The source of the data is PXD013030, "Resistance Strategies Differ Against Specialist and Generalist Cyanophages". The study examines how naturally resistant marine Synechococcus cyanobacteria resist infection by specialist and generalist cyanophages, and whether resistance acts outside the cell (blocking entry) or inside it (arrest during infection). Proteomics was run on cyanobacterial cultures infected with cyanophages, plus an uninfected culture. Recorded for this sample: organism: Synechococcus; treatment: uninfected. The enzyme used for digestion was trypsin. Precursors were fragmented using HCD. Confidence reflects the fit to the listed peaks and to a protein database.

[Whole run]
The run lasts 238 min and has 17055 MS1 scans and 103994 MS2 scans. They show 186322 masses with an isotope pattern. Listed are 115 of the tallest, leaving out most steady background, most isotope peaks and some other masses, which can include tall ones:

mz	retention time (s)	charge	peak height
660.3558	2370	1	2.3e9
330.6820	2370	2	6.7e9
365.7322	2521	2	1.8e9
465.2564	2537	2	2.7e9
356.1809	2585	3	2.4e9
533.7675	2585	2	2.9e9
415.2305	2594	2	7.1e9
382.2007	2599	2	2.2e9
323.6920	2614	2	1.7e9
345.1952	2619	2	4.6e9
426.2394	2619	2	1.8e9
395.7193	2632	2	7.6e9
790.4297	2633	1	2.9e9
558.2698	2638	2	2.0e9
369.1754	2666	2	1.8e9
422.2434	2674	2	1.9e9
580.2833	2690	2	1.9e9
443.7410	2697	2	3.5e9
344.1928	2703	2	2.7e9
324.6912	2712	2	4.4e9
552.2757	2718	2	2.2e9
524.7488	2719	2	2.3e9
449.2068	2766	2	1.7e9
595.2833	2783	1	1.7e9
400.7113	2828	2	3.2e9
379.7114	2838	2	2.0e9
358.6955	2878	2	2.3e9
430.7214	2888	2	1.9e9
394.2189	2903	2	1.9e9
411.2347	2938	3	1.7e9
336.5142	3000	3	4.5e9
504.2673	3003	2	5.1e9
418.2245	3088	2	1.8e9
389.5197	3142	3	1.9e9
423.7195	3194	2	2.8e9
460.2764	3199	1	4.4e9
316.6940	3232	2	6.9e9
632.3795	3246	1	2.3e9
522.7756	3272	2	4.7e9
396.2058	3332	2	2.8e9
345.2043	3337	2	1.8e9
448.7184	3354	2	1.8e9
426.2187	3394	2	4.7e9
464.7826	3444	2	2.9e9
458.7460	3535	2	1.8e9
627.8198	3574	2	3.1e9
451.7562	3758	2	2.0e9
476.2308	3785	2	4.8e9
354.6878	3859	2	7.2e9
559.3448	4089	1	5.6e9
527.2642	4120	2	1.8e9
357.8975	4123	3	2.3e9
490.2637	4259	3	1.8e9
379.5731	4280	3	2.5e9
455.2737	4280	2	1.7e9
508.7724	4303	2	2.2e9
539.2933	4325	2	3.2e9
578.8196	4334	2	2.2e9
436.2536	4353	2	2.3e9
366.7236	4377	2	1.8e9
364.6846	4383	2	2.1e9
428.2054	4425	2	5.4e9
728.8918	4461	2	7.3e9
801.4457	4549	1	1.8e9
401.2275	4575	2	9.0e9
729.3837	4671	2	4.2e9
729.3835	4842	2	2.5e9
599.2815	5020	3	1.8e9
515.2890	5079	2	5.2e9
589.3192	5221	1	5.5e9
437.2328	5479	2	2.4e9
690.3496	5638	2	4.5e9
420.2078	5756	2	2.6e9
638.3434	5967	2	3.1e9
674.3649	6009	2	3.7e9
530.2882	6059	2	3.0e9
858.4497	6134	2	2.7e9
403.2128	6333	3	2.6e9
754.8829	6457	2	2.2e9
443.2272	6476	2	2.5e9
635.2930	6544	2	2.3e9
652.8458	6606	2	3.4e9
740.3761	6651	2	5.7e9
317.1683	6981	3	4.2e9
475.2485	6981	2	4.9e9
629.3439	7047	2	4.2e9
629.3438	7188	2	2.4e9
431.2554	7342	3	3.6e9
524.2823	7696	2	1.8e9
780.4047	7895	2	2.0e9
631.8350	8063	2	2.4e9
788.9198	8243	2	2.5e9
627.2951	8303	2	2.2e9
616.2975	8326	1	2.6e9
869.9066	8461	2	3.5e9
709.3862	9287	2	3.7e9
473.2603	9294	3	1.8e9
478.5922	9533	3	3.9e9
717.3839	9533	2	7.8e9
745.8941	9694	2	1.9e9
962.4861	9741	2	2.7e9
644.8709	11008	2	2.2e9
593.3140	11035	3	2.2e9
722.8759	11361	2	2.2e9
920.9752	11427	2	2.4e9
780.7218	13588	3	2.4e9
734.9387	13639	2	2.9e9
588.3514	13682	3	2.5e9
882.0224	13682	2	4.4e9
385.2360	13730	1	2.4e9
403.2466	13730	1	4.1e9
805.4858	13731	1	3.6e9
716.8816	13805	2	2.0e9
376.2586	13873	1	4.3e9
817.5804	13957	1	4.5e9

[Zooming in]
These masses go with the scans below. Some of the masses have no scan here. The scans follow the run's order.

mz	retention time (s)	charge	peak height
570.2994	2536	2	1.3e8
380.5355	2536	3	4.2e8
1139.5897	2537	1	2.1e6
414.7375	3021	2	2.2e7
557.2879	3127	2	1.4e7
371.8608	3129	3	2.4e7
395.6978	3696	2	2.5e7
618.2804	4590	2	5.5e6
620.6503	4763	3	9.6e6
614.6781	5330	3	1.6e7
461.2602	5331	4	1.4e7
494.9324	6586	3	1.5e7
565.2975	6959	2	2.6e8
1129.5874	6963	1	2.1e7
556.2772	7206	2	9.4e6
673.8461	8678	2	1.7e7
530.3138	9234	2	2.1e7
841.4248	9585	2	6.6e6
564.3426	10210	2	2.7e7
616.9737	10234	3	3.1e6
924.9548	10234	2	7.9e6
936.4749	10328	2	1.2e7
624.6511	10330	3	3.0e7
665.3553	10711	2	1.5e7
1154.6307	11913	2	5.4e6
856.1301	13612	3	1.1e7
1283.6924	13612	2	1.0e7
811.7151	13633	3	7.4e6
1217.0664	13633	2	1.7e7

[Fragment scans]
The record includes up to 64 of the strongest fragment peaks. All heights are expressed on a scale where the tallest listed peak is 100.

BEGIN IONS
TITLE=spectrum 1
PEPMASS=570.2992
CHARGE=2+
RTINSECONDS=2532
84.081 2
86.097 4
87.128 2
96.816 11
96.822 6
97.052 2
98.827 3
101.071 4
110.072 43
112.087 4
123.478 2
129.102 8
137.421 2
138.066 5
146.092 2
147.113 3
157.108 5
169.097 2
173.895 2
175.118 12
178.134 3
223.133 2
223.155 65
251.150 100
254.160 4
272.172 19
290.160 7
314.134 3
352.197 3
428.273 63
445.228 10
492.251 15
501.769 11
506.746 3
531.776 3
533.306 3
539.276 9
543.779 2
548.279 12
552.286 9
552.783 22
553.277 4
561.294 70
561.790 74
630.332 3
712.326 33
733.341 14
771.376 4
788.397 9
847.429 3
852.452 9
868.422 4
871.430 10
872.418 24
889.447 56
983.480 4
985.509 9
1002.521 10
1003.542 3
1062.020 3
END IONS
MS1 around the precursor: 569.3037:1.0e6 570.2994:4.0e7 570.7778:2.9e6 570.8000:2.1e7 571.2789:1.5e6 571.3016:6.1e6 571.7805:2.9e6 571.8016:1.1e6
Annotation:
86.097 imm. L/I
110.072 imm. H
112.087 imm. R-NH3
157.108 y1-H2O
175.118 y1
223.155 a2
251.150 b2
254.160 y2-H2O
272.172 y2
352.197 b3
428.273 y3
445.228 y8++
492.251 b5-H2O
501.769 y9++
561.294 p-H2O++
561.790 p-NH3++
630.332 y5
712.326 b7
771.376 y7-NH3
788.397 y7
868.422 b8
871.430 y8-H2O
872.418 y8-NH3
889.447 y8
985.509 y9-NH3
1002.521 y9
ID: HLTGTSDRPR
Chance of being right: 0.99

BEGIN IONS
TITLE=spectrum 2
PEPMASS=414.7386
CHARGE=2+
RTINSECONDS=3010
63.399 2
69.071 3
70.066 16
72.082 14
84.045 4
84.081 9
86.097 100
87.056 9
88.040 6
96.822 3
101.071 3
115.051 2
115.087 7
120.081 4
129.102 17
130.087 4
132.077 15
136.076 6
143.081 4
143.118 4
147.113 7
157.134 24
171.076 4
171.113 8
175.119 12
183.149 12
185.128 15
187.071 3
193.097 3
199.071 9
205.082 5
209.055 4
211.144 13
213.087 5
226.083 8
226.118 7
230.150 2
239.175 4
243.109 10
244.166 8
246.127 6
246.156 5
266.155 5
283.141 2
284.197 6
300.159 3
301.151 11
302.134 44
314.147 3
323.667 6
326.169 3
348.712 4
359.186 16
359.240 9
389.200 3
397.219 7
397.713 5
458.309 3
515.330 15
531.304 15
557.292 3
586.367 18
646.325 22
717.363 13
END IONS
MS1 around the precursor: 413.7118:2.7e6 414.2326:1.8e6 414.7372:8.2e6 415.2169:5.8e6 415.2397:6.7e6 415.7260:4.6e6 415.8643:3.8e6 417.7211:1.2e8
Annotation:
72.082 imm. V
84.045 imm. Q-NH3
86.097 imm. L/I
87.056 a1
101.071 imm. Q
175.119 y1
226.083 b2-NH3
243.109 b2
246.156 y2
284.197 internal-VLA
314.147 b3
359.240 y3
458.309 y4
515.330 y5
586.367 y6
ID: NQAGVLAR
Chance of being right: 0.99

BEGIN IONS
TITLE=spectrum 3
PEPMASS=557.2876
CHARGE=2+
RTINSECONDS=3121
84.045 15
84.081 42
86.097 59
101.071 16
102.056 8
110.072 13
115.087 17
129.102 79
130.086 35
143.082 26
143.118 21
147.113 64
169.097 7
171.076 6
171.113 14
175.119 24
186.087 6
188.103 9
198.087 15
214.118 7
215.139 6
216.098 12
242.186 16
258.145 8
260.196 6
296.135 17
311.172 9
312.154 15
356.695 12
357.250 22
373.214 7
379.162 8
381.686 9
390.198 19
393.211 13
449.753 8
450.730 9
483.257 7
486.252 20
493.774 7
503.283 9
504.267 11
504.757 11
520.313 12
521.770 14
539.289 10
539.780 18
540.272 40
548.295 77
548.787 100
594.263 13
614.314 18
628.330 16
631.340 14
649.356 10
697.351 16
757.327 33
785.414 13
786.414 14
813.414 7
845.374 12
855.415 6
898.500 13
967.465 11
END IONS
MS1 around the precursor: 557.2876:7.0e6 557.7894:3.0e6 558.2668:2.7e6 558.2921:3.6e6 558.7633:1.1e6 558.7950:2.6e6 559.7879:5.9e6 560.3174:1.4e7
Annotation:
84.045 imm. E-H2O
84.081 imm. K-NH3
86.097 imm. L/I
102.056 imm. E
110.072 imm. H
115.087 a2
129.102 y1-H2O
130.086 y1-NH3
143.082 b2
147.113 y1
214.118 b3
242.186 y2-H2O
260.196 y2
357.250 y3
450.730 y7++
486.252 y8++
503.283 y4-NH3
520.313 y4
521.770 y9++
594.263 b6
631.340 y5-H2O
649.356 y5
757.327 b7
786.414 y6
967.465 b9
ID: AAANHEYPLK
Chance of being right: 0.99

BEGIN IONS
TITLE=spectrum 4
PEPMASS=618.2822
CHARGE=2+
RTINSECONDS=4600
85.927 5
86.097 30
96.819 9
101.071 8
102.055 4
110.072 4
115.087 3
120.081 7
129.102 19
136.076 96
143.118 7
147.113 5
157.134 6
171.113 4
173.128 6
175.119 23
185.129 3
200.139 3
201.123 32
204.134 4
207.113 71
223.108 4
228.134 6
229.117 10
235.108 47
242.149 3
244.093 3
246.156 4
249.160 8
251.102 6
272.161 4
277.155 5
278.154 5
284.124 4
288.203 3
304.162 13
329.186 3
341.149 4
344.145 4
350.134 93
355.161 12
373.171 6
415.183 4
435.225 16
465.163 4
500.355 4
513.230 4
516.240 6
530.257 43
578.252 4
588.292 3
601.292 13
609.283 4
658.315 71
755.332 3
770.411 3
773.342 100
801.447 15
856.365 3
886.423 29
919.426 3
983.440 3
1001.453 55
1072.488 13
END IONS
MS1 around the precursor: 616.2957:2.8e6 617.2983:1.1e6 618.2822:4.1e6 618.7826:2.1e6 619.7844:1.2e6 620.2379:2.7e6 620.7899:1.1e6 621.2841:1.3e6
Annotation:
86.097 imm. L/I
102.055 imm. E
136.076 imm. Y
175.119 y1
201.123 internal-DI-CO
207.113 a2
229.117 internal-DI
235.108 b2
244.093 internal-DGA
304.162 y2
344.145 internal-DID
350.134 b3
355.161 internal-GAPE
415.183 internal-ADID
513.230 y4-NH3
530.257 y4
601.292 y5
658.315 y6
755.332 y7-H2O
773.342 y7
886.423 y8
983.440 y9-H2O
1001.453 y9
1072.488 y10
ID: YADIDGAPEER
Chance of being right: 0.99

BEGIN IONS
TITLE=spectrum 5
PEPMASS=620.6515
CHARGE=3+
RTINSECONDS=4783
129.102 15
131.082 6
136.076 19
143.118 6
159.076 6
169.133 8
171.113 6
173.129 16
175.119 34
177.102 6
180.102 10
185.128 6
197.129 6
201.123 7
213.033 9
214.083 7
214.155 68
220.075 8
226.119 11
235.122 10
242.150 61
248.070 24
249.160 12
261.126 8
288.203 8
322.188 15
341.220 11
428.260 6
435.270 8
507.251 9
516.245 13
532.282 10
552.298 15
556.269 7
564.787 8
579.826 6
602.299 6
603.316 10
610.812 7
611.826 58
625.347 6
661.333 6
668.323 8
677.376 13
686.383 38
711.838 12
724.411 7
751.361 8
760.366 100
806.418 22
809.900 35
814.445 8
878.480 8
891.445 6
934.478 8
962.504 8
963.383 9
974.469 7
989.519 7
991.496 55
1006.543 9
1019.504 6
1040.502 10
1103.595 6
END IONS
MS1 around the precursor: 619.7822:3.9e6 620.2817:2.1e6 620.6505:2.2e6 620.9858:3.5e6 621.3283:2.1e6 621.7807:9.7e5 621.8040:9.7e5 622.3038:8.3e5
Annotation:
175.119 y1
214.155 a2
242.150 b2
288.203 y2
341.220 b3
625.347 y5
668.323 y13++
711.838 y14++
751.361 y15-H2O++
760.366 y15++
809.900 y16++
891.445 y7
1019.504 y9
ID: (cam)-AIVPSGASTGAHEAHELR
Chance of being right: 0.60

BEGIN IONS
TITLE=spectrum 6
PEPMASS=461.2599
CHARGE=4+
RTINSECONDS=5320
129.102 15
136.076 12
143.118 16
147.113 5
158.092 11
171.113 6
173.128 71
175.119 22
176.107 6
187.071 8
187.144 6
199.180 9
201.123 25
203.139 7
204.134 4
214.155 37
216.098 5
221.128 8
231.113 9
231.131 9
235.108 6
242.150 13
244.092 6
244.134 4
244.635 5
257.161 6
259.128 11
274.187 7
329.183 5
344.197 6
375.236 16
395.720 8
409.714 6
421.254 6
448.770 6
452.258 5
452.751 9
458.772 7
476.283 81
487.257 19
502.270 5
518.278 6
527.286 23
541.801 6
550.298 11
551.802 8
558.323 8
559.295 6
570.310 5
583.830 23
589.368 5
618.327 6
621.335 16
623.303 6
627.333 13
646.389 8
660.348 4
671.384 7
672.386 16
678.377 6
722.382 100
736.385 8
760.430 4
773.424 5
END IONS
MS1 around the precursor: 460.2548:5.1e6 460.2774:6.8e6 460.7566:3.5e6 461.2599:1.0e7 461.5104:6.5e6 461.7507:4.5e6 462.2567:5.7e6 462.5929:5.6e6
Annotation:
158.092 y1-NH3
175.119 y1
242.150 internal-AGL
244.092 internal-GEG
257.161 y2-NH3
274.187 y2
329.183 internal-GGIT
375.236 y3
448.770 b8++
476.283 y4
541.801 b10++
570.310 b11++
589.368 y5
618.327 b13-H2O++
627.333 b13++
646.389 y6
760.430 y8
ID: RKLEQAGLGEGGGITTVR
Chance of being right: 0.99

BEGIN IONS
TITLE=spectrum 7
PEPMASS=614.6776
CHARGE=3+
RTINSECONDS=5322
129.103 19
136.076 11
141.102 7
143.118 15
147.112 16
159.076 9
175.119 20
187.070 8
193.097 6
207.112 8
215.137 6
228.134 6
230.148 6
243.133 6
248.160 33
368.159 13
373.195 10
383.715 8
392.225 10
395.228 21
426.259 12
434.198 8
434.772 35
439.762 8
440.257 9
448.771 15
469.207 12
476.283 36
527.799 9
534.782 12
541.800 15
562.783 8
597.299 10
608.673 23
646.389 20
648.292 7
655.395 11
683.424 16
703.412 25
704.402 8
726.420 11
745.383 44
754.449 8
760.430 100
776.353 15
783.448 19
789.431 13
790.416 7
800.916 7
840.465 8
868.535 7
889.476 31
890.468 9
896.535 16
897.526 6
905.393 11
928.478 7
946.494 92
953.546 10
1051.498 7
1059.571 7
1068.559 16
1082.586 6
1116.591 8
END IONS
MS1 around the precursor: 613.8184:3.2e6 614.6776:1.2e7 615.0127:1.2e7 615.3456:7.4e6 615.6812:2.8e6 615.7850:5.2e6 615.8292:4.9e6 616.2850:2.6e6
The same neutral mass as scan 6, in a different charge state and at about the same time. Shared peaks include scan 6's b8++, b10++, y1, y4, y6 and y8.
Annotation:
159.076 internal-GE-CO
175.119 y1
187.070 internal-GE
215.137 internal-IT
228.134 internal-GLG
243.133 internal-LE
383.715 b7-NH3++
392.225 b7++
439.762 b8-H2O++
440.257 b8-NH3++
448.771 b8++
476.283 y4
541.800 b10++
608.673 p-H2O+++
646.389 y6
655.395 b5
703.412 y7
726.420 b6
760.430 y8
783.448 b7
868.535 a8
889.476 y9
896.535 b8
928.478 y10-H2O
946.494 y10
953.546 b9
1059.571 y11
1082.586 b10
1116.591 y12
ID: RKLEQAGLGEGGGITTVR
Chance of being right: 0.99

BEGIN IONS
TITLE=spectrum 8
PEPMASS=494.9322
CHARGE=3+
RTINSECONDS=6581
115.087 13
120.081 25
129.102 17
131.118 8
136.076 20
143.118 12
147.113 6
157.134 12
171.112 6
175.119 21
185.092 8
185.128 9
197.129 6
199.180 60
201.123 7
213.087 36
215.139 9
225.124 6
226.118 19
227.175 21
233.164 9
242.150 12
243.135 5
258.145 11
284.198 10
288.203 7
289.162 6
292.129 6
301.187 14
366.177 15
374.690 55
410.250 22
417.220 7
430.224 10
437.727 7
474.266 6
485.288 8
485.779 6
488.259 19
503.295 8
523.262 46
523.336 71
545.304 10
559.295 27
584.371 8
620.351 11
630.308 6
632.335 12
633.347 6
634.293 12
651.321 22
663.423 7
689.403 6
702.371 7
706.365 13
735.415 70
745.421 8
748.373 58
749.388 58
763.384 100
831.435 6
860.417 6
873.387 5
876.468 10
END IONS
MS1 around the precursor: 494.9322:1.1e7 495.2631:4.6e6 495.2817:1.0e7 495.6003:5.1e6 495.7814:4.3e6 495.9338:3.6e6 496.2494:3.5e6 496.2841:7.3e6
Annotation:
120.081 imm. F
175.119 y1
366.177 y6-NH3++
374.690 y6++
410.250 b3
523.262 y4
523.336 b4
634.293 y5-NH3
651.321 y5
735.415 b6
748.373 y6
ID: (cam)-RPVLPDPQFNSR
Chance of being right: 0.65

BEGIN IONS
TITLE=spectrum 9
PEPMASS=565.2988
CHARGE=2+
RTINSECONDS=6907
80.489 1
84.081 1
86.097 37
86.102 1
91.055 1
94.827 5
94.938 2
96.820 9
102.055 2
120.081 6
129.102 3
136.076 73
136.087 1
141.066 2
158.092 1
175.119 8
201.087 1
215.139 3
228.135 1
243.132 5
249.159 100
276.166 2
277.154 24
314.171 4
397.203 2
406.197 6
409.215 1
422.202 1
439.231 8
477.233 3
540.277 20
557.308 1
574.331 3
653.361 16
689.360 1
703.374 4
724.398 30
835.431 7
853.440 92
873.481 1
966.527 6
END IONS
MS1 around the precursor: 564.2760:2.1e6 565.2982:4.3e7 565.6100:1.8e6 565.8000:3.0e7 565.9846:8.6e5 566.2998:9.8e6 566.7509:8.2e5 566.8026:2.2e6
Annotation:
86.097 imm. L/I
102.055 imm. E
136.076 imm. Y
158.092 y1-NH3
175.119 y1
201.087 internal-EA
215.139 internal-LT
243.132 internal-IE
249.159 a2
276.166 y2
277.154 b2
314.171 internal-IEA
406.197 b3
422.202 y3-NH3
439.231 y3
477.233 b4
540.277 y4
653.361 y5
724.398 y6
835.431 y7-H2O
853.440 y7
966.527 y8
ID: YIEALTYTR
Chance of being right: 0.99

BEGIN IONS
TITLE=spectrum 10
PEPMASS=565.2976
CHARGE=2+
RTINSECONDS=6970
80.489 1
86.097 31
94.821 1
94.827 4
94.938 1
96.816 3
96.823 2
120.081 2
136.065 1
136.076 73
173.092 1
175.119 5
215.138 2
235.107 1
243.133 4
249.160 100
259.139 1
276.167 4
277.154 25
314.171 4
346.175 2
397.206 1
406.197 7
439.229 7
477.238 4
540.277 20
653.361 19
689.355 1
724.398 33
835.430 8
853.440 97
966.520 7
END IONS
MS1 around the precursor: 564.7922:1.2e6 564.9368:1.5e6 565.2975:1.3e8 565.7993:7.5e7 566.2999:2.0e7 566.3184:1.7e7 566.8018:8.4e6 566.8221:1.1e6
Same precursor as scan 9. The peaks in common include scan 9's y1, y2, y3, y4, y5, y6, y7 and y8.
Annotation:
86.097 imm. L/I
136.076 imm. Y
175.119 y1
215.138 internal-LT
243.133 internal-IE
249.160 a2
276.167 y2
277.154 b2
314.171 internal-IEA
406.197 b3
439.229 y3
477.238 b4
540.277 y4
653.361 y5
724.398 y6
835.430 y7-H2O
853.440 y7
966.520 y8
ID: YIEALTYTR
Chance of being right: 0.99

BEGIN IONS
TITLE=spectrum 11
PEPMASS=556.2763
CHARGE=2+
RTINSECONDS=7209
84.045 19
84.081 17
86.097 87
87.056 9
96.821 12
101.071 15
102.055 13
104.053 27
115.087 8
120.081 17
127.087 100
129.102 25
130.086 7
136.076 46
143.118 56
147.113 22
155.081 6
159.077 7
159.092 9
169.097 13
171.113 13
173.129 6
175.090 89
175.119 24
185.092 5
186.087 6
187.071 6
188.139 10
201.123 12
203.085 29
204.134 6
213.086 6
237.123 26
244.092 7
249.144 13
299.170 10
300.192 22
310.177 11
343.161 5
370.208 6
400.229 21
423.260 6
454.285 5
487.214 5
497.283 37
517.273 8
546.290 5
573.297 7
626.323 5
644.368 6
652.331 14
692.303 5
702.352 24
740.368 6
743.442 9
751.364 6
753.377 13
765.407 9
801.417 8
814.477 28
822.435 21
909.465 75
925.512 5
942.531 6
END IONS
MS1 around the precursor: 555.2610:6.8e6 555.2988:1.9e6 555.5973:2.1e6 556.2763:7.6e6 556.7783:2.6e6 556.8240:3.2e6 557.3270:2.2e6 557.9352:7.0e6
Annotation:
84.081 imm. K-NH3
86.097 imm. L/I
87.056 imm. N
104.053 imm. M
129.102 y1-H2O
130.086 y1-NH3
136.076 imm. Y
147.113 y1
175.090 a2
203.085 b2
310.177 y2
343.161 internal-LND
423.260 y3
652.331 y5
765.407 y6
822.435 y7
909.465 y8
ID: AMSGLNDLYK
Chance of being right: 0.99

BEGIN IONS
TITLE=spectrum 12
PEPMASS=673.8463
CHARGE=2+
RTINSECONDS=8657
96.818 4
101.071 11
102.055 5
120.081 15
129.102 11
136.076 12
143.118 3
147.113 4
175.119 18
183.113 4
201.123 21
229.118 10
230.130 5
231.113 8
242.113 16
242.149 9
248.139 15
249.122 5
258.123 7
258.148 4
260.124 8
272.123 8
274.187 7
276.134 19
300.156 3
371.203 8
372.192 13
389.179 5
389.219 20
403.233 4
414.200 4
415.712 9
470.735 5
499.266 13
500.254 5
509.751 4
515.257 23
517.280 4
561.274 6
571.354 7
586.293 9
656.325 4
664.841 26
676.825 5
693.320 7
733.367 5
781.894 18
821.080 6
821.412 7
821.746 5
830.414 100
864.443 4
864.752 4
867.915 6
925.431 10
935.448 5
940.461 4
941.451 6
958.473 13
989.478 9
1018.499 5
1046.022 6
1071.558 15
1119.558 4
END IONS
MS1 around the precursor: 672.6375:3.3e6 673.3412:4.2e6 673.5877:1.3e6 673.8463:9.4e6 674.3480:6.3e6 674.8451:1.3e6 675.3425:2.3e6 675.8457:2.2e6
Annotation:
101.071 a1
120.081 imm. F
175.119 y1
242.149 internal-LQ
248.139 a2
258.123 b2-H2O
276.134 b2
372.192 b3-NH3
389.219 b3
415.712 y8++
470.735 y9-H2O++
499.266 b4-H2O
500.254 b4-NH3
515.257 y5
517.280 b4
586.293 y6
664.841 p-H2O++
733.367 y7
830.414 y8
940.461 y9-H2O
941.451 y9-NH3
958.473 y9
1071.558 y10
ID: QFLQPFAPGADR
Chance of being right: 0.99

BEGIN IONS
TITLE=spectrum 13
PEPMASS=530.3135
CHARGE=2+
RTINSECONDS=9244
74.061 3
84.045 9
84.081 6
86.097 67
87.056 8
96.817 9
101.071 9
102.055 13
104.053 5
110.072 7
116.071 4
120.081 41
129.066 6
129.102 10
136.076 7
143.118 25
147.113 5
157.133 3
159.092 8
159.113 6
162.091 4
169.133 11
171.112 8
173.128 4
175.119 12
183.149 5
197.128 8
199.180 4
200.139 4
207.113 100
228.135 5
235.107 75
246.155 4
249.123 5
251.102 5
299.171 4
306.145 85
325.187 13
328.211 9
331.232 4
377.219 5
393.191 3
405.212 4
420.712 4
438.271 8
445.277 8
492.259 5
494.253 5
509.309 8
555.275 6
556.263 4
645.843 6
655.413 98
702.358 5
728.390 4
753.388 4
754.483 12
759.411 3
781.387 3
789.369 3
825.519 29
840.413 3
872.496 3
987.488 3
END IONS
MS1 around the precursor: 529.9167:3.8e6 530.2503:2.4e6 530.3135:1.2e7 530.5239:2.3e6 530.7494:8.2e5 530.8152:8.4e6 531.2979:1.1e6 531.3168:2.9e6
Annotation:
84.081 imm. K-NH3
86.097 imm. L/I
87.056 imm. N
120.081 imm. F
129.102 y1-H2O
143.118 internal-AV-CO
147.113 y1
169.133 internal-VP-CO
171.112 internal-AV
197.128 internal-VP
200.139 y2-H2O
207.113 a2
228.135 internal-IN
235.107 b2
299.171 internal-NLA
306.145 b3
325.187 internal-PIN
328.211 y6++
331.232 y3
377.219 a4
405.212 b4
438.271 internal-PINL
445.277 y4
509.309 internal-PINLA
655.413 y6
754.483 y7
825.519 y8
ID: SFAVPINLAK
Chance of being right: 0.99

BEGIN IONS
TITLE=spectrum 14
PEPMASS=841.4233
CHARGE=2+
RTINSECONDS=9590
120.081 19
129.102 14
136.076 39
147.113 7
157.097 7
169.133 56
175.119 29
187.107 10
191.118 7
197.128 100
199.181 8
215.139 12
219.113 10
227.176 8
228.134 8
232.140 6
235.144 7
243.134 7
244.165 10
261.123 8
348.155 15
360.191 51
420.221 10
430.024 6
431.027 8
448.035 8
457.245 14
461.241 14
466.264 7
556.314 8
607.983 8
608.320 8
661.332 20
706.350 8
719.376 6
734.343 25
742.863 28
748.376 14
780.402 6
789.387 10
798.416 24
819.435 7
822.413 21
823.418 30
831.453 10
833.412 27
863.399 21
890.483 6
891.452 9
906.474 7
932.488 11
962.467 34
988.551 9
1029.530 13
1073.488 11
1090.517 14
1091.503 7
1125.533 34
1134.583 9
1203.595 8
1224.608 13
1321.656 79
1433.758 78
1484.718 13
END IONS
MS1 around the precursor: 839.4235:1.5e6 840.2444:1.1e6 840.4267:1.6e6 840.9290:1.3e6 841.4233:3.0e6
Annotation: nothing assigned
ID: unidentified

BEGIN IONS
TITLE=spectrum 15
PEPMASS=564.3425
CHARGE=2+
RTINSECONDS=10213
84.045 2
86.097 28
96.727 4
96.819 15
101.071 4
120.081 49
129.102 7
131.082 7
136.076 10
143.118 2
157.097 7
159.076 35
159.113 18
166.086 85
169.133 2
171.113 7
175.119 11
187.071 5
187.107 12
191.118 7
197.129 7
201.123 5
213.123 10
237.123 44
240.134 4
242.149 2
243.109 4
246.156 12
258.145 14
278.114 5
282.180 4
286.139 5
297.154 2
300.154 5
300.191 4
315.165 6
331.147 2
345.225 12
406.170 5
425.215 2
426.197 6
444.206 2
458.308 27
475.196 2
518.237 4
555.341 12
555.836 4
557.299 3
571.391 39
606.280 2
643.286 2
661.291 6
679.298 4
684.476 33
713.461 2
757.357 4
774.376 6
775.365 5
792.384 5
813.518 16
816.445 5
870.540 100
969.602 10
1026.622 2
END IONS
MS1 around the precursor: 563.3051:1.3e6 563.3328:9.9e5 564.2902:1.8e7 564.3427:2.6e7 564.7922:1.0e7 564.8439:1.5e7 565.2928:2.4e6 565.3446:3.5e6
Annotation:
84.045 imm. E-H2O
86.097 imm. L/I
129.102 internal-GV-CO
131.082 a2
143.118 internal-VA-CO
157.097 internal-GV
159.076 b2
171.113 internal-VA
175.119 y1
187.071 internal-GE
240.134 b3-H2O
246.156 y2
258.145 b3
286.139 internal-VGE
297.154 b4-H2O
300.154 internal-GEL
315.165 b4
345.225 y3
426.197 b5-H2O
444.206 b5
458.308 y4
555.341 p-H2O++
571.391 y5
684.476 y6
813.518 y7
870.540 y8
969.602 y9
1026.622 y10
ID: TGVGELLLVAR
Chance of being right: 0.99

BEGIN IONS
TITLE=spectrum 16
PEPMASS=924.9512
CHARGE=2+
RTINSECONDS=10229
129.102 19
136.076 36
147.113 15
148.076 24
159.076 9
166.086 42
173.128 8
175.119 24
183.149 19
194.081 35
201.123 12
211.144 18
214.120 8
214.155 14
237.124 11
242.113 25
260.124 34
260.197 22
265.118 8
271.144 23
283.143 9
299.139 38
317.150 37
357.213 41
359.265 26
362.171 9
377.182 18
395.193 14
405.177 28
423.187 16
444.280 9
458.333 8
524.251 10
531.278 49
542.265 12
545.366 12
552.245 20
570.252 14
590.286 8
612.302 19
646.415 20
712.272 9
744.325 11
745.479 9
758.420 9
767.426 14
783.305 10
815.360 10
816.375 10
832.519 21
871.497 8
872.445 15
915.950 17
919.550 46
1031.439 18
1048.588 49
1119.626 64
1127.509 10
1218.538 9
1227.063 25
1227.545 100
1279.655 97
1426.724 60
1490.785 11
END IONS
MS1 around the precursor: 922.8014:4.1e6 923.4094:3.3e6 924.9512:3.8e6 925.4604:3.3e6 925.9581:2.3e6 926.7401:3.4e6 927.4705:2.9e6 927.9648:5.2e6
Annotation:
129.102 y1-H2O
136.076 imm. Y
147.113 y1
159.076 b2
173.128 internal-VT-CO
201.123 internal-VT
237.124 internal-TY-CO
242.113 b3-H2O
260.124 b3
260.197 y2
265.118 internal-TY
359.265 y3
395.193 a4
405.177 b4-H2O
423.187 b4
458.333 y4
542.265 a5
545.366 y5
552.245 b5-H2O
570.252 b5
646.415 y6
712.272 b6-H2O
745.479 y7
783.305 b7-H2O
832.519 y8
915.950 p-H2O++
919.550 y9
1048.588 y10
1119.626 y11
1279.655 y12
1426.724 y13
ID: TGTYFC(cam)AESSVTSVVLK
Chance of being right: 0.90

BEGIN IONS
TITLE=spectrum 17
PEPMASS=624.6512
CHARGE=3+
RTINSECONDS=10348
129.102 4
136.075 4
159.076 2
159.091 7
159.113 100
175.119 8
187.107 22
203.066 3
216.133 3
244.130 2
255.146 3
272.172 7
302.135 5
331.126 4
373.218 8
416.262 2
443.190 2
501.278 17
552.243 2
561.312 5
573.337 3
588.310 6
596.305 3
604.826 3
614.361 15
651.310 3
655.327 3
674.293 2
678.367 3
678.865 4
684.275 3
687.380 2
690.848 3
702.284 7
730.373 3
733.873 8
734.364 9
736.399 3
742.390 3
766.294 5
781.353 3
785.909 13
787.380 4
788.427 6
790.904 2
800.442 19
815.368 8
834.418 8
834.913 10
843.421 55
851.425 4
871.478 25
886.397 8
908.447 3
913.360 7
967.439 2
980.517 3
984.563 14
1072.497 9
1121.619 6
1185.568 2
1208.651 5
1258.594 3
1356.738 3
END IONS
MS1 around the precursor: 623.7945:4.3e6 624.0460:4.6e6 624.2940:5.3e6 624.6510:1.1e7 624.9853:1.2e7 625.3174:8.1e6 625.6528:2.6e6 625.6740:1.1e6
Annotation:
159.091 imm. W
159.113 a2
175.119 y1
187.107 b2
203.066 internal-DS
255.146 y2-NH3
272.172 y2
302.135 b3
331.126 internal-DSQ
373.218 y3
501.278 y4
561.312 y9++
604.826 y10++
614.361 y5
678.367 y11++
678.865 y11++ 13C
733.873 y12-NH3++
742.390 y12++
785.909 y13++
800.442 y6
834.418 y14-H2O++
834.913 y14-NH3++
843.421 y14++
871.478 y7
984.563 y8
1072.497 b10
1121.619 y9
1208.651 y10
1258.594 b11
ID: SVDSQFSHLAWIQTPR
Chance of being right: 0.99

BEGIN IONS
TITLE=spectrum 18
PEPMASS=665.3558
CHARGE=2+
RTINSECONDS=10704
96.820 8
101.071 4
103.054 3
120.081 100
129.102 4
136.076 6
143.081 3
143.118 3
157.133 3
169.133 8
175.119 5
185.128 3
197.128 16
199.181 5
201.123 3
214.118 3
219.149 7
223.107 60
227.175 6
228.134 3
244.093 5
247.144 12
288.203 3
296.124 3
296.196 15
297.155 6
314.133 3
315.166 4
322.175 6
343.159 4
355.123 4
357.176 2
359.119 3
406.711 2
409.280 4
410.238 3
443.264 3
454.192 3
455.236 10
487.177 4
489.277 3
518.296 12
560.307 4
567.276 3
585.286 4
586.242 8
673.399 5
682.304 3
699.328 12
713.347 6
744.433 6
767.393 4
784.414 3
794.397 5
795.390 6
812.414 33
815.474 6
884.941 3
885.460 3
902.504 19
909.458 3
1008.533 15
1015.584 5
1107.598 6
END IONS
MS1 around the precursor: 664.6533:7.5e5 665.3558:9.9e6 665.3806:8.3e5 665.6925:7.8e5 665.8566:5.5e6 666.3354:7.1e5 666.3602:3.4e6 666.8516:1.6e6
Annotation:
101.071 imm. Q
120.081 imm. F
169.133 internal-VP-CO
197.128 internal-VP
199.181 a2
219.149 internal-VF-CO
223.107 y2
227.175 b2
228.134 internal-QV
244.093 internal-DQ
247.144 internal-VF
296.196 internal-VPV
322.175 y3
343.159 internal-DQV
357.176 internal-IDQ
359.119 internal-DQD
443.264 internal-PVVF
487.177 internal-DQDQ
518.296 y5
567.276 b5-H2O
585.286 b5
713.347 b6
784.414 a7
794.397 b7-H2O
795.390 b7-NH3
812.414 b7
909.458 b8
1008.533 b9
1107.598 b10
ID: LIDQDQVPVVFG
Chance of being right: 0.99

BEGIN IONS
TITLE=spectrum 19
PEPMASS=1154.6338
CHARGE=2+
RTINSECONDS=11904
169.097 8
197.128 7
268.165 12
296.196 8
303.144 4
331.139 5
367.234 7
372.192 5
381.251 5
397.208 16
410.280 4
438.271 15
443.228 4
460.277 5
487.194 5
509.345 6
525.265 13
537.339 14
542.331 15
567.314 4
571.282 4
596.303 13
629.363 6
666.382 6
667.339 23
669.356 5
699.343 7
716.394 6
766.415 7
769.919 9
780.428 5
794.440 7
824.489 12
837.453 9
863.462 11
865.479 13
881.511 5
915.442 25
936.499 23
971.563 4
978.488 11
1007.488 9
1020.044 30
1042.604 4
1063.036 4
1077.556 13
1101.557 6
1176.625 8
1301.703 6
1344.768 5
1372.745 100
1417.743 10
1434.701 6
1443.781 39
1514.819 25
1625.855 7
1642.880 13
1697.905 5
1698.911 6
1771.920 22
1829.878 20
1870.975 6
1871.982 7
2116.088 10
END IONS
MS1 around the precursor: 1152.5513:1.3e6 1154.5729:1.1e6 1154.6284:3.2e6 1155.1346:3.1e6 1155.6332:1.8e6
Annotation:
169.097 internal-PA
197.128 internal-VP
268.165 internal-VPA
296.196 internal-PVV
367.234 b4
397.208 internal-PAVE
438.271 b5
509.345 a6
525.265 internal-PAVEQ
537.339 b6
542.331 y5
596.303 internal-PAVEQA
629.363 y6
666.382 b7
716.394 y7
794.440 b8
863.462 y8
865.479 b9
978.488 y9
1020.044 y20++
1077.556 y10
1176.625 y11
1372.745 y13
1443.781 y14
1514.819 y15
1625.855 y16-NH3
1642.880 y16
1771.920 y17
1870.975 y18
1871.982 y18 13C
ID: LGVPAVEQAAPVVVDFSSPNIAK
Chance of being right: 0.99

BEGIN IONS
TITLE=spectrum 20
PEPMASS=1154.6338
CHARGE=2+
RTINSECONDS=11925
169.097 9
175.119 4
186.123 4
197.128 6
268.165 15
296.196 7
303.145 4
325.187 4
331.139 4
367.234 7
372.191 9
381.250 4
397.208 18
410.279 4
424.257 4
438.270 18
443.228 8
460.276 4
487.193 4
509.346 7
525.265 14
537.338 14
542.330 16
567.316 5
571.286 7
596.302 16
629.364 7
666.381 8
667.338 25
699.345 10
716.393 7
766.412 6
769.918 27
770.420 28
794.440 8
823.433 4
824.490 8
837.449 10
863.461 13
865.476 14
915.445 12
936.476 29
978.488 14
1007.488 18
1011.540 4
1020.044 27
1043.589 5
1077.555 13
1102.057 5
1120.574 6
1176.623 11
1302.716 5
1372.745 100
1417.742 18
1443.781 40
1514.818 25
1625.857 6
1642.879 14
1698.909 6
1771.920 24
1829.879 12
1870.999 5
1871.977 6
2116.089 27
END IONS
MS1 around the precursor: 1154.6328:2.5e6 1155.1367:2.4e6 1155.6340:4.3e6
The same precursor as scan 19 and at about the same time. Shared peaks include scan 19's y11, y13, y14, y15, y16, y17, y18 and y20++.
Annotation:
169.097 internal-PA
197.128 internal-VP
268.165 internal-VPA
296.196 internal-PVV
325.187 internal-PNI
367.234 b4
397.208 internal-PAVE
438.270 b5
509.346 a6
525.265 internal-PAVEQ
537.338 b6
542.330 y5
596.302 internal-PAVEQA
629.364 y6
666.381 b7
716.393 y7
794.440 b8
863.461 y8
865.476 b9
978.488 y9
1020.044 y20++
1077.555 y10
1176.623 y11
1372.745 y13
1443.781 y14
1514.818 y15
1625.857 y16-NH3
1642.879 y16
1771.920 y17
1870.999 y18
ID: LGVPAVEQAAPVVVDFSSPNIAK
Chance of being right: 0.99

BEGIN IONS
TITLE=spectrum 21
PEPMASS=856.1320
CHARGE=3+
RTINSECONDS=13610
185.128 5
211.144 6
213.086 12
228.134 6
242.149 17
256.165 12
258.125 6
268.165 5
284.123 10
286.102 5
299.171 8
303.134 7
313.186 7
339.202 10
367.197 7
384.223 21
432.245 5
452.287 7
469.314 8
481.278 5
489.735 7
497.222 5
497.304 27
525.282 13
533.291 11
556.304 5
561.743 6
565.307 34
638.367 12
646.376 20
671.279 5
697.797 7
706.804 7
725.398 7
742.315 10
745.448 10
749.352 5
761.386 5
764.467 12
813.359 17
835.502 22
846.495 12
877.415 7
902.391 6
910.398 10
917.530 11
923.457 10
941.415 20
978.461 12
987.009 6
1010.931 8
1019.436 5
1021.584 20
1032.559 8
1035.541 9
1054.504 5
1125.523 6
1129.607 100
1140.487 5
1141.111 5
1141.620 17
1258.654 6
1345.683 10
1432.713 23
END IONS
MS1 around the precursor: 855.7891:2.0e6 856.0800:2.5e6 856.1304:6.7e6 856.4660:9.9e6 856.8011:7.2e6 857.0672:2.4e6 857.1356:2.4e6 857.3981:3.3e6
Annotation:
185.128 internal-AL
211.144 internal-LP
213.086 internal-PD
242.149 internal-LQ
256.165 b3
258.125 internal-AW
268.165 internal-LPG
284.123 internal-PDA
313.186 internal-ALQ
339.202 internal-QLP
367.197 b4-NH3
384.223 b4
432.245 y4
452.287 internal-LQLP
469.314 a5
497.304 b5
525.282 internal-PGIAW
533.291 y5
556.304 y11-H2O++
565.307 y11++
638.367 internal-PGIAWI
646.376 y6
745.448 y7
764.467 b8
835.502 b9
846.495 y8
917.530 y9
987.009 y19++
1021.584 b10
1032.559 y10
1035.541 y20++
1129.607 y11
1258.654 y12
1345.683 y13
1432.713 y14
ID: AALQLPGIAWISSEPDATVLTDVAK
Chance of being right: 0.99

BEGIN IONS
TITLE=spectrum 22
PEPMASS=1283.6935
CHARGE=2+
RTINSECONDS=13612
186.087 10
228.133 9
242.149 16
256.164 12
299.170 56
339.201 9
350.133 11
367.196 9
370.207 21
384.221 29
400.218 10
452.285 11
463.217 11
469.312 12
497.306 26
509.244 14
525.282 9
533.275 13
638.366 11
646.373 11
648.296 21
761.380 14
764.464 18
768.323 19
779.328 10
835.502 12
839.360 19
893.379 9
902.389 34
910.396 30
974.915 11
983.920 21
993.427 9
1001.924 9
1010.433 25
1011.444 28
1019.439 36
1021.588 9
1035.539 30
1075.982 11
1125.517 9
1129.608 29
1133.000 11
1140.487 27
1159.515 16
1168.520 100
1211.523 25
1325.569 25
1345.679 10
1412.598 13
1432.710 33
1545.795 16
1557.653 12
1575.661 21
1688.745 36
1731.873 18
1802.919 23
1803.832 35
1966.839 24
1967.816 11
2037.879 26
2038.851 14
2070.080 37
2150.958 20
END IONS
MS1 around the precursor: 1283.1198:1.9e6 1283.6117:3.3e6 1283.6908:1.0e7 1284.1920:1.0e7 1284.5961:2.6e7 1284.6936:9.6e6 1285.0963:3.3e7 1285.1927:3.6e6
The same neutral mass as scan 21, in a different charge state and at about the same time. Recurring here: that scan's b8, b9, b10, y6, y11, y13, y14 and y20++.
Annotation:
242.149 internal-GIA
256.164 b3
339.201 internal-QLP
367.196 b4-NH3
384.221 b4
452.285 internal-LQLP
469.312 a5
497.306 b5
525.282 internal-PGIAW
638.366 internal-PGIAWI
646.373 y6
764.464 b8
835.502 b9
1021.588 b10
1035.539 y20++
1129.608 y11
1345.679 y13
1432.710 y14
1545.795 y15
1731.873 y16
1802.919 y17
2070.080 y20
ID: AALQLPGIAWISSEPDATVLTDVAK
Chance of being right: 0.90
Probably co-isolated: SNHGLSGDAATEANSYIDYAINALT [z=2] - b5 509.244, b8 768.323, b9 839.360, b10 910.396, b11 1011.444, b12 1140.487, b13 1211.523, b14 1325.569, b15 1412.598, b16 1575.661, b17 1688.745, b19 1966.839, b20 2037.879, b21 2150.958

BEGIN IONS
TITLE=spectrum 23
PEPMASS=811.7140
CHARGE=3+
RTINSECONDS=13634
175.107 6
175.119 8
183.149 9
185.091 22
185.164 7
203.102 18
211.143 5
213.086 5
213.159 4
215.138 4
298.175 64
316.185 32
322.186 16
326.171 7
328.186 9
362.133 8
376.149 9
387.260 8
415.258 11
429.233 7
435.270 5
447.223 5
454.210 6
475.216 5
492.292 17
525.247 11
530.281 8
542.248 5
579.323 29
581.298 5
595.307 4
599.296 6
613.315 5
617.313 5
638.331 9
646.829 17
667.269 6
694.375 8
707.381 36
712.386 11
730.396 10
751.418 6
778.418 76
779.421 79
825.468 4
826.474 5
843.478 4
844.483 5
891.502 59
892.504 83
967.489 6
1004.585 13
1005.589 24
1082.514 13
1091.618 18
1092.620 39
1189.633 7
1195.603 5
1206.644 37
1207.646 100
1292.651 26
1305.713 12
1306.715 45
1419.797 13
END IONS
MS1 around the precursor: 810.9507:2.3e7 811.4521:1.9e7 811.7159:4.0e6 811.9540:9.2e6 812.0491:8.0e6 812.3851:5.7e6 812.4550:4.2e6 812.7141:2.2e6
Annotation:
362.133 b3-H2O
454.210 y3
525.247 y4
638.331 y5
646.829 y11++
667.269 b5
751.418 y6
967.489 y8
1082.514 y9
1195.603 y10
1292.651 y11
ID: DTYWTPDYVPLDTDLLAC(cam)FK
Chance of being right: 0.90
Probably co-isolated: TTLVDSLLAQSGIFR [z=2] - y1 175.119, b2 203.102, b3 316.185, y2 322.186, y3 435.270, y4 492.292, b5 530.281, y5 579.323, b6 617.313, y6 707.381, b7 730.396, y7 778.418, b8 843.478, y8 891.502, y9 1004.585, y10 1091.618, y11 1206.644, y12 1305.713

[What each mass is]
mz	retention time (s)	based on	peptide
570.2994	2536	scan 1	HLTGTSDRPR
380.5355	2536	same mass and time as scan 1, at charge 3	HLTGTSDRPR
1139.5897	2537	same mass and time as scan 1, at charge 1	HLTGTSDRPR
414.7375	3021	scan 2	NQAGVLAR
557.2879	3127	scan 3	AAANHEYPLK
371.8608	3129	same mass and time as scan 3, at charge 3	AAANHEYPLK
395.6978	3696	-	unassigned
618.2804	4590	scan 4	YADIDGAPEER
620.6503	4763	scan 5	(cam)-AIVPSGASTGAHEAHELR (uncertain)
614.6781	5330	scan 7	RKLEQAGLGEGGGITTVR
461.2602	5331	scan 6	RKLEQAGLGEGGGITTVR
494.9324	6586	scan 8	(cam)-RPVLPDPQFNSR (uncertain)
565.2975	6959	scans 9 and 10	YIEALTYTR
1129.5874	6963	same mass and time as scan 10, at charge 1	YIEALTYTR
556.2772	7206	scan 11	AMSGLNDLYK
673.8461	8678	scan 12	QFLQPFAPGADR
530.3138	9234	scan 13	SFAVPINLAK
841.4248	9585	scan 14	unassigned
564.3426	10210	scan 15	TGVGELLLVAR
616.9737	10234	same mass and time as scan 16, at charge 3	TGTYFC(cam)AESSVTSVVLK
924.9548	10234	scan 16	TGTYFC(cam)AESSVTSVVLK
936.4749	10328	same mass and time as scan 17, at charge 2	SVDSQFSHLAWIQTPR
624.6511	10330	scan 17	SVDSQFSHLAWIQTPR
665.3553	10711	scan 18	LIDQDQVPVVFG
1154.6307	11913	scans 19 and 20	LGVPAVEQAAPVVVDFSSPNIAK
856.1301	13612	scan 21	AALQLPGIAWISSEPDATVLTDVAK
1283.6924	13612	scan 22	AALQLPGIAWISSEPDATVLTDVAK
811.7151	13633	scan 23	DTYWTPDYVPLDTDLLAC(cam)FK
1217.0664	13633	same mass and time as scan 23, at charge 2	DTYWTPDYVPLDTDLLAC(cam)FK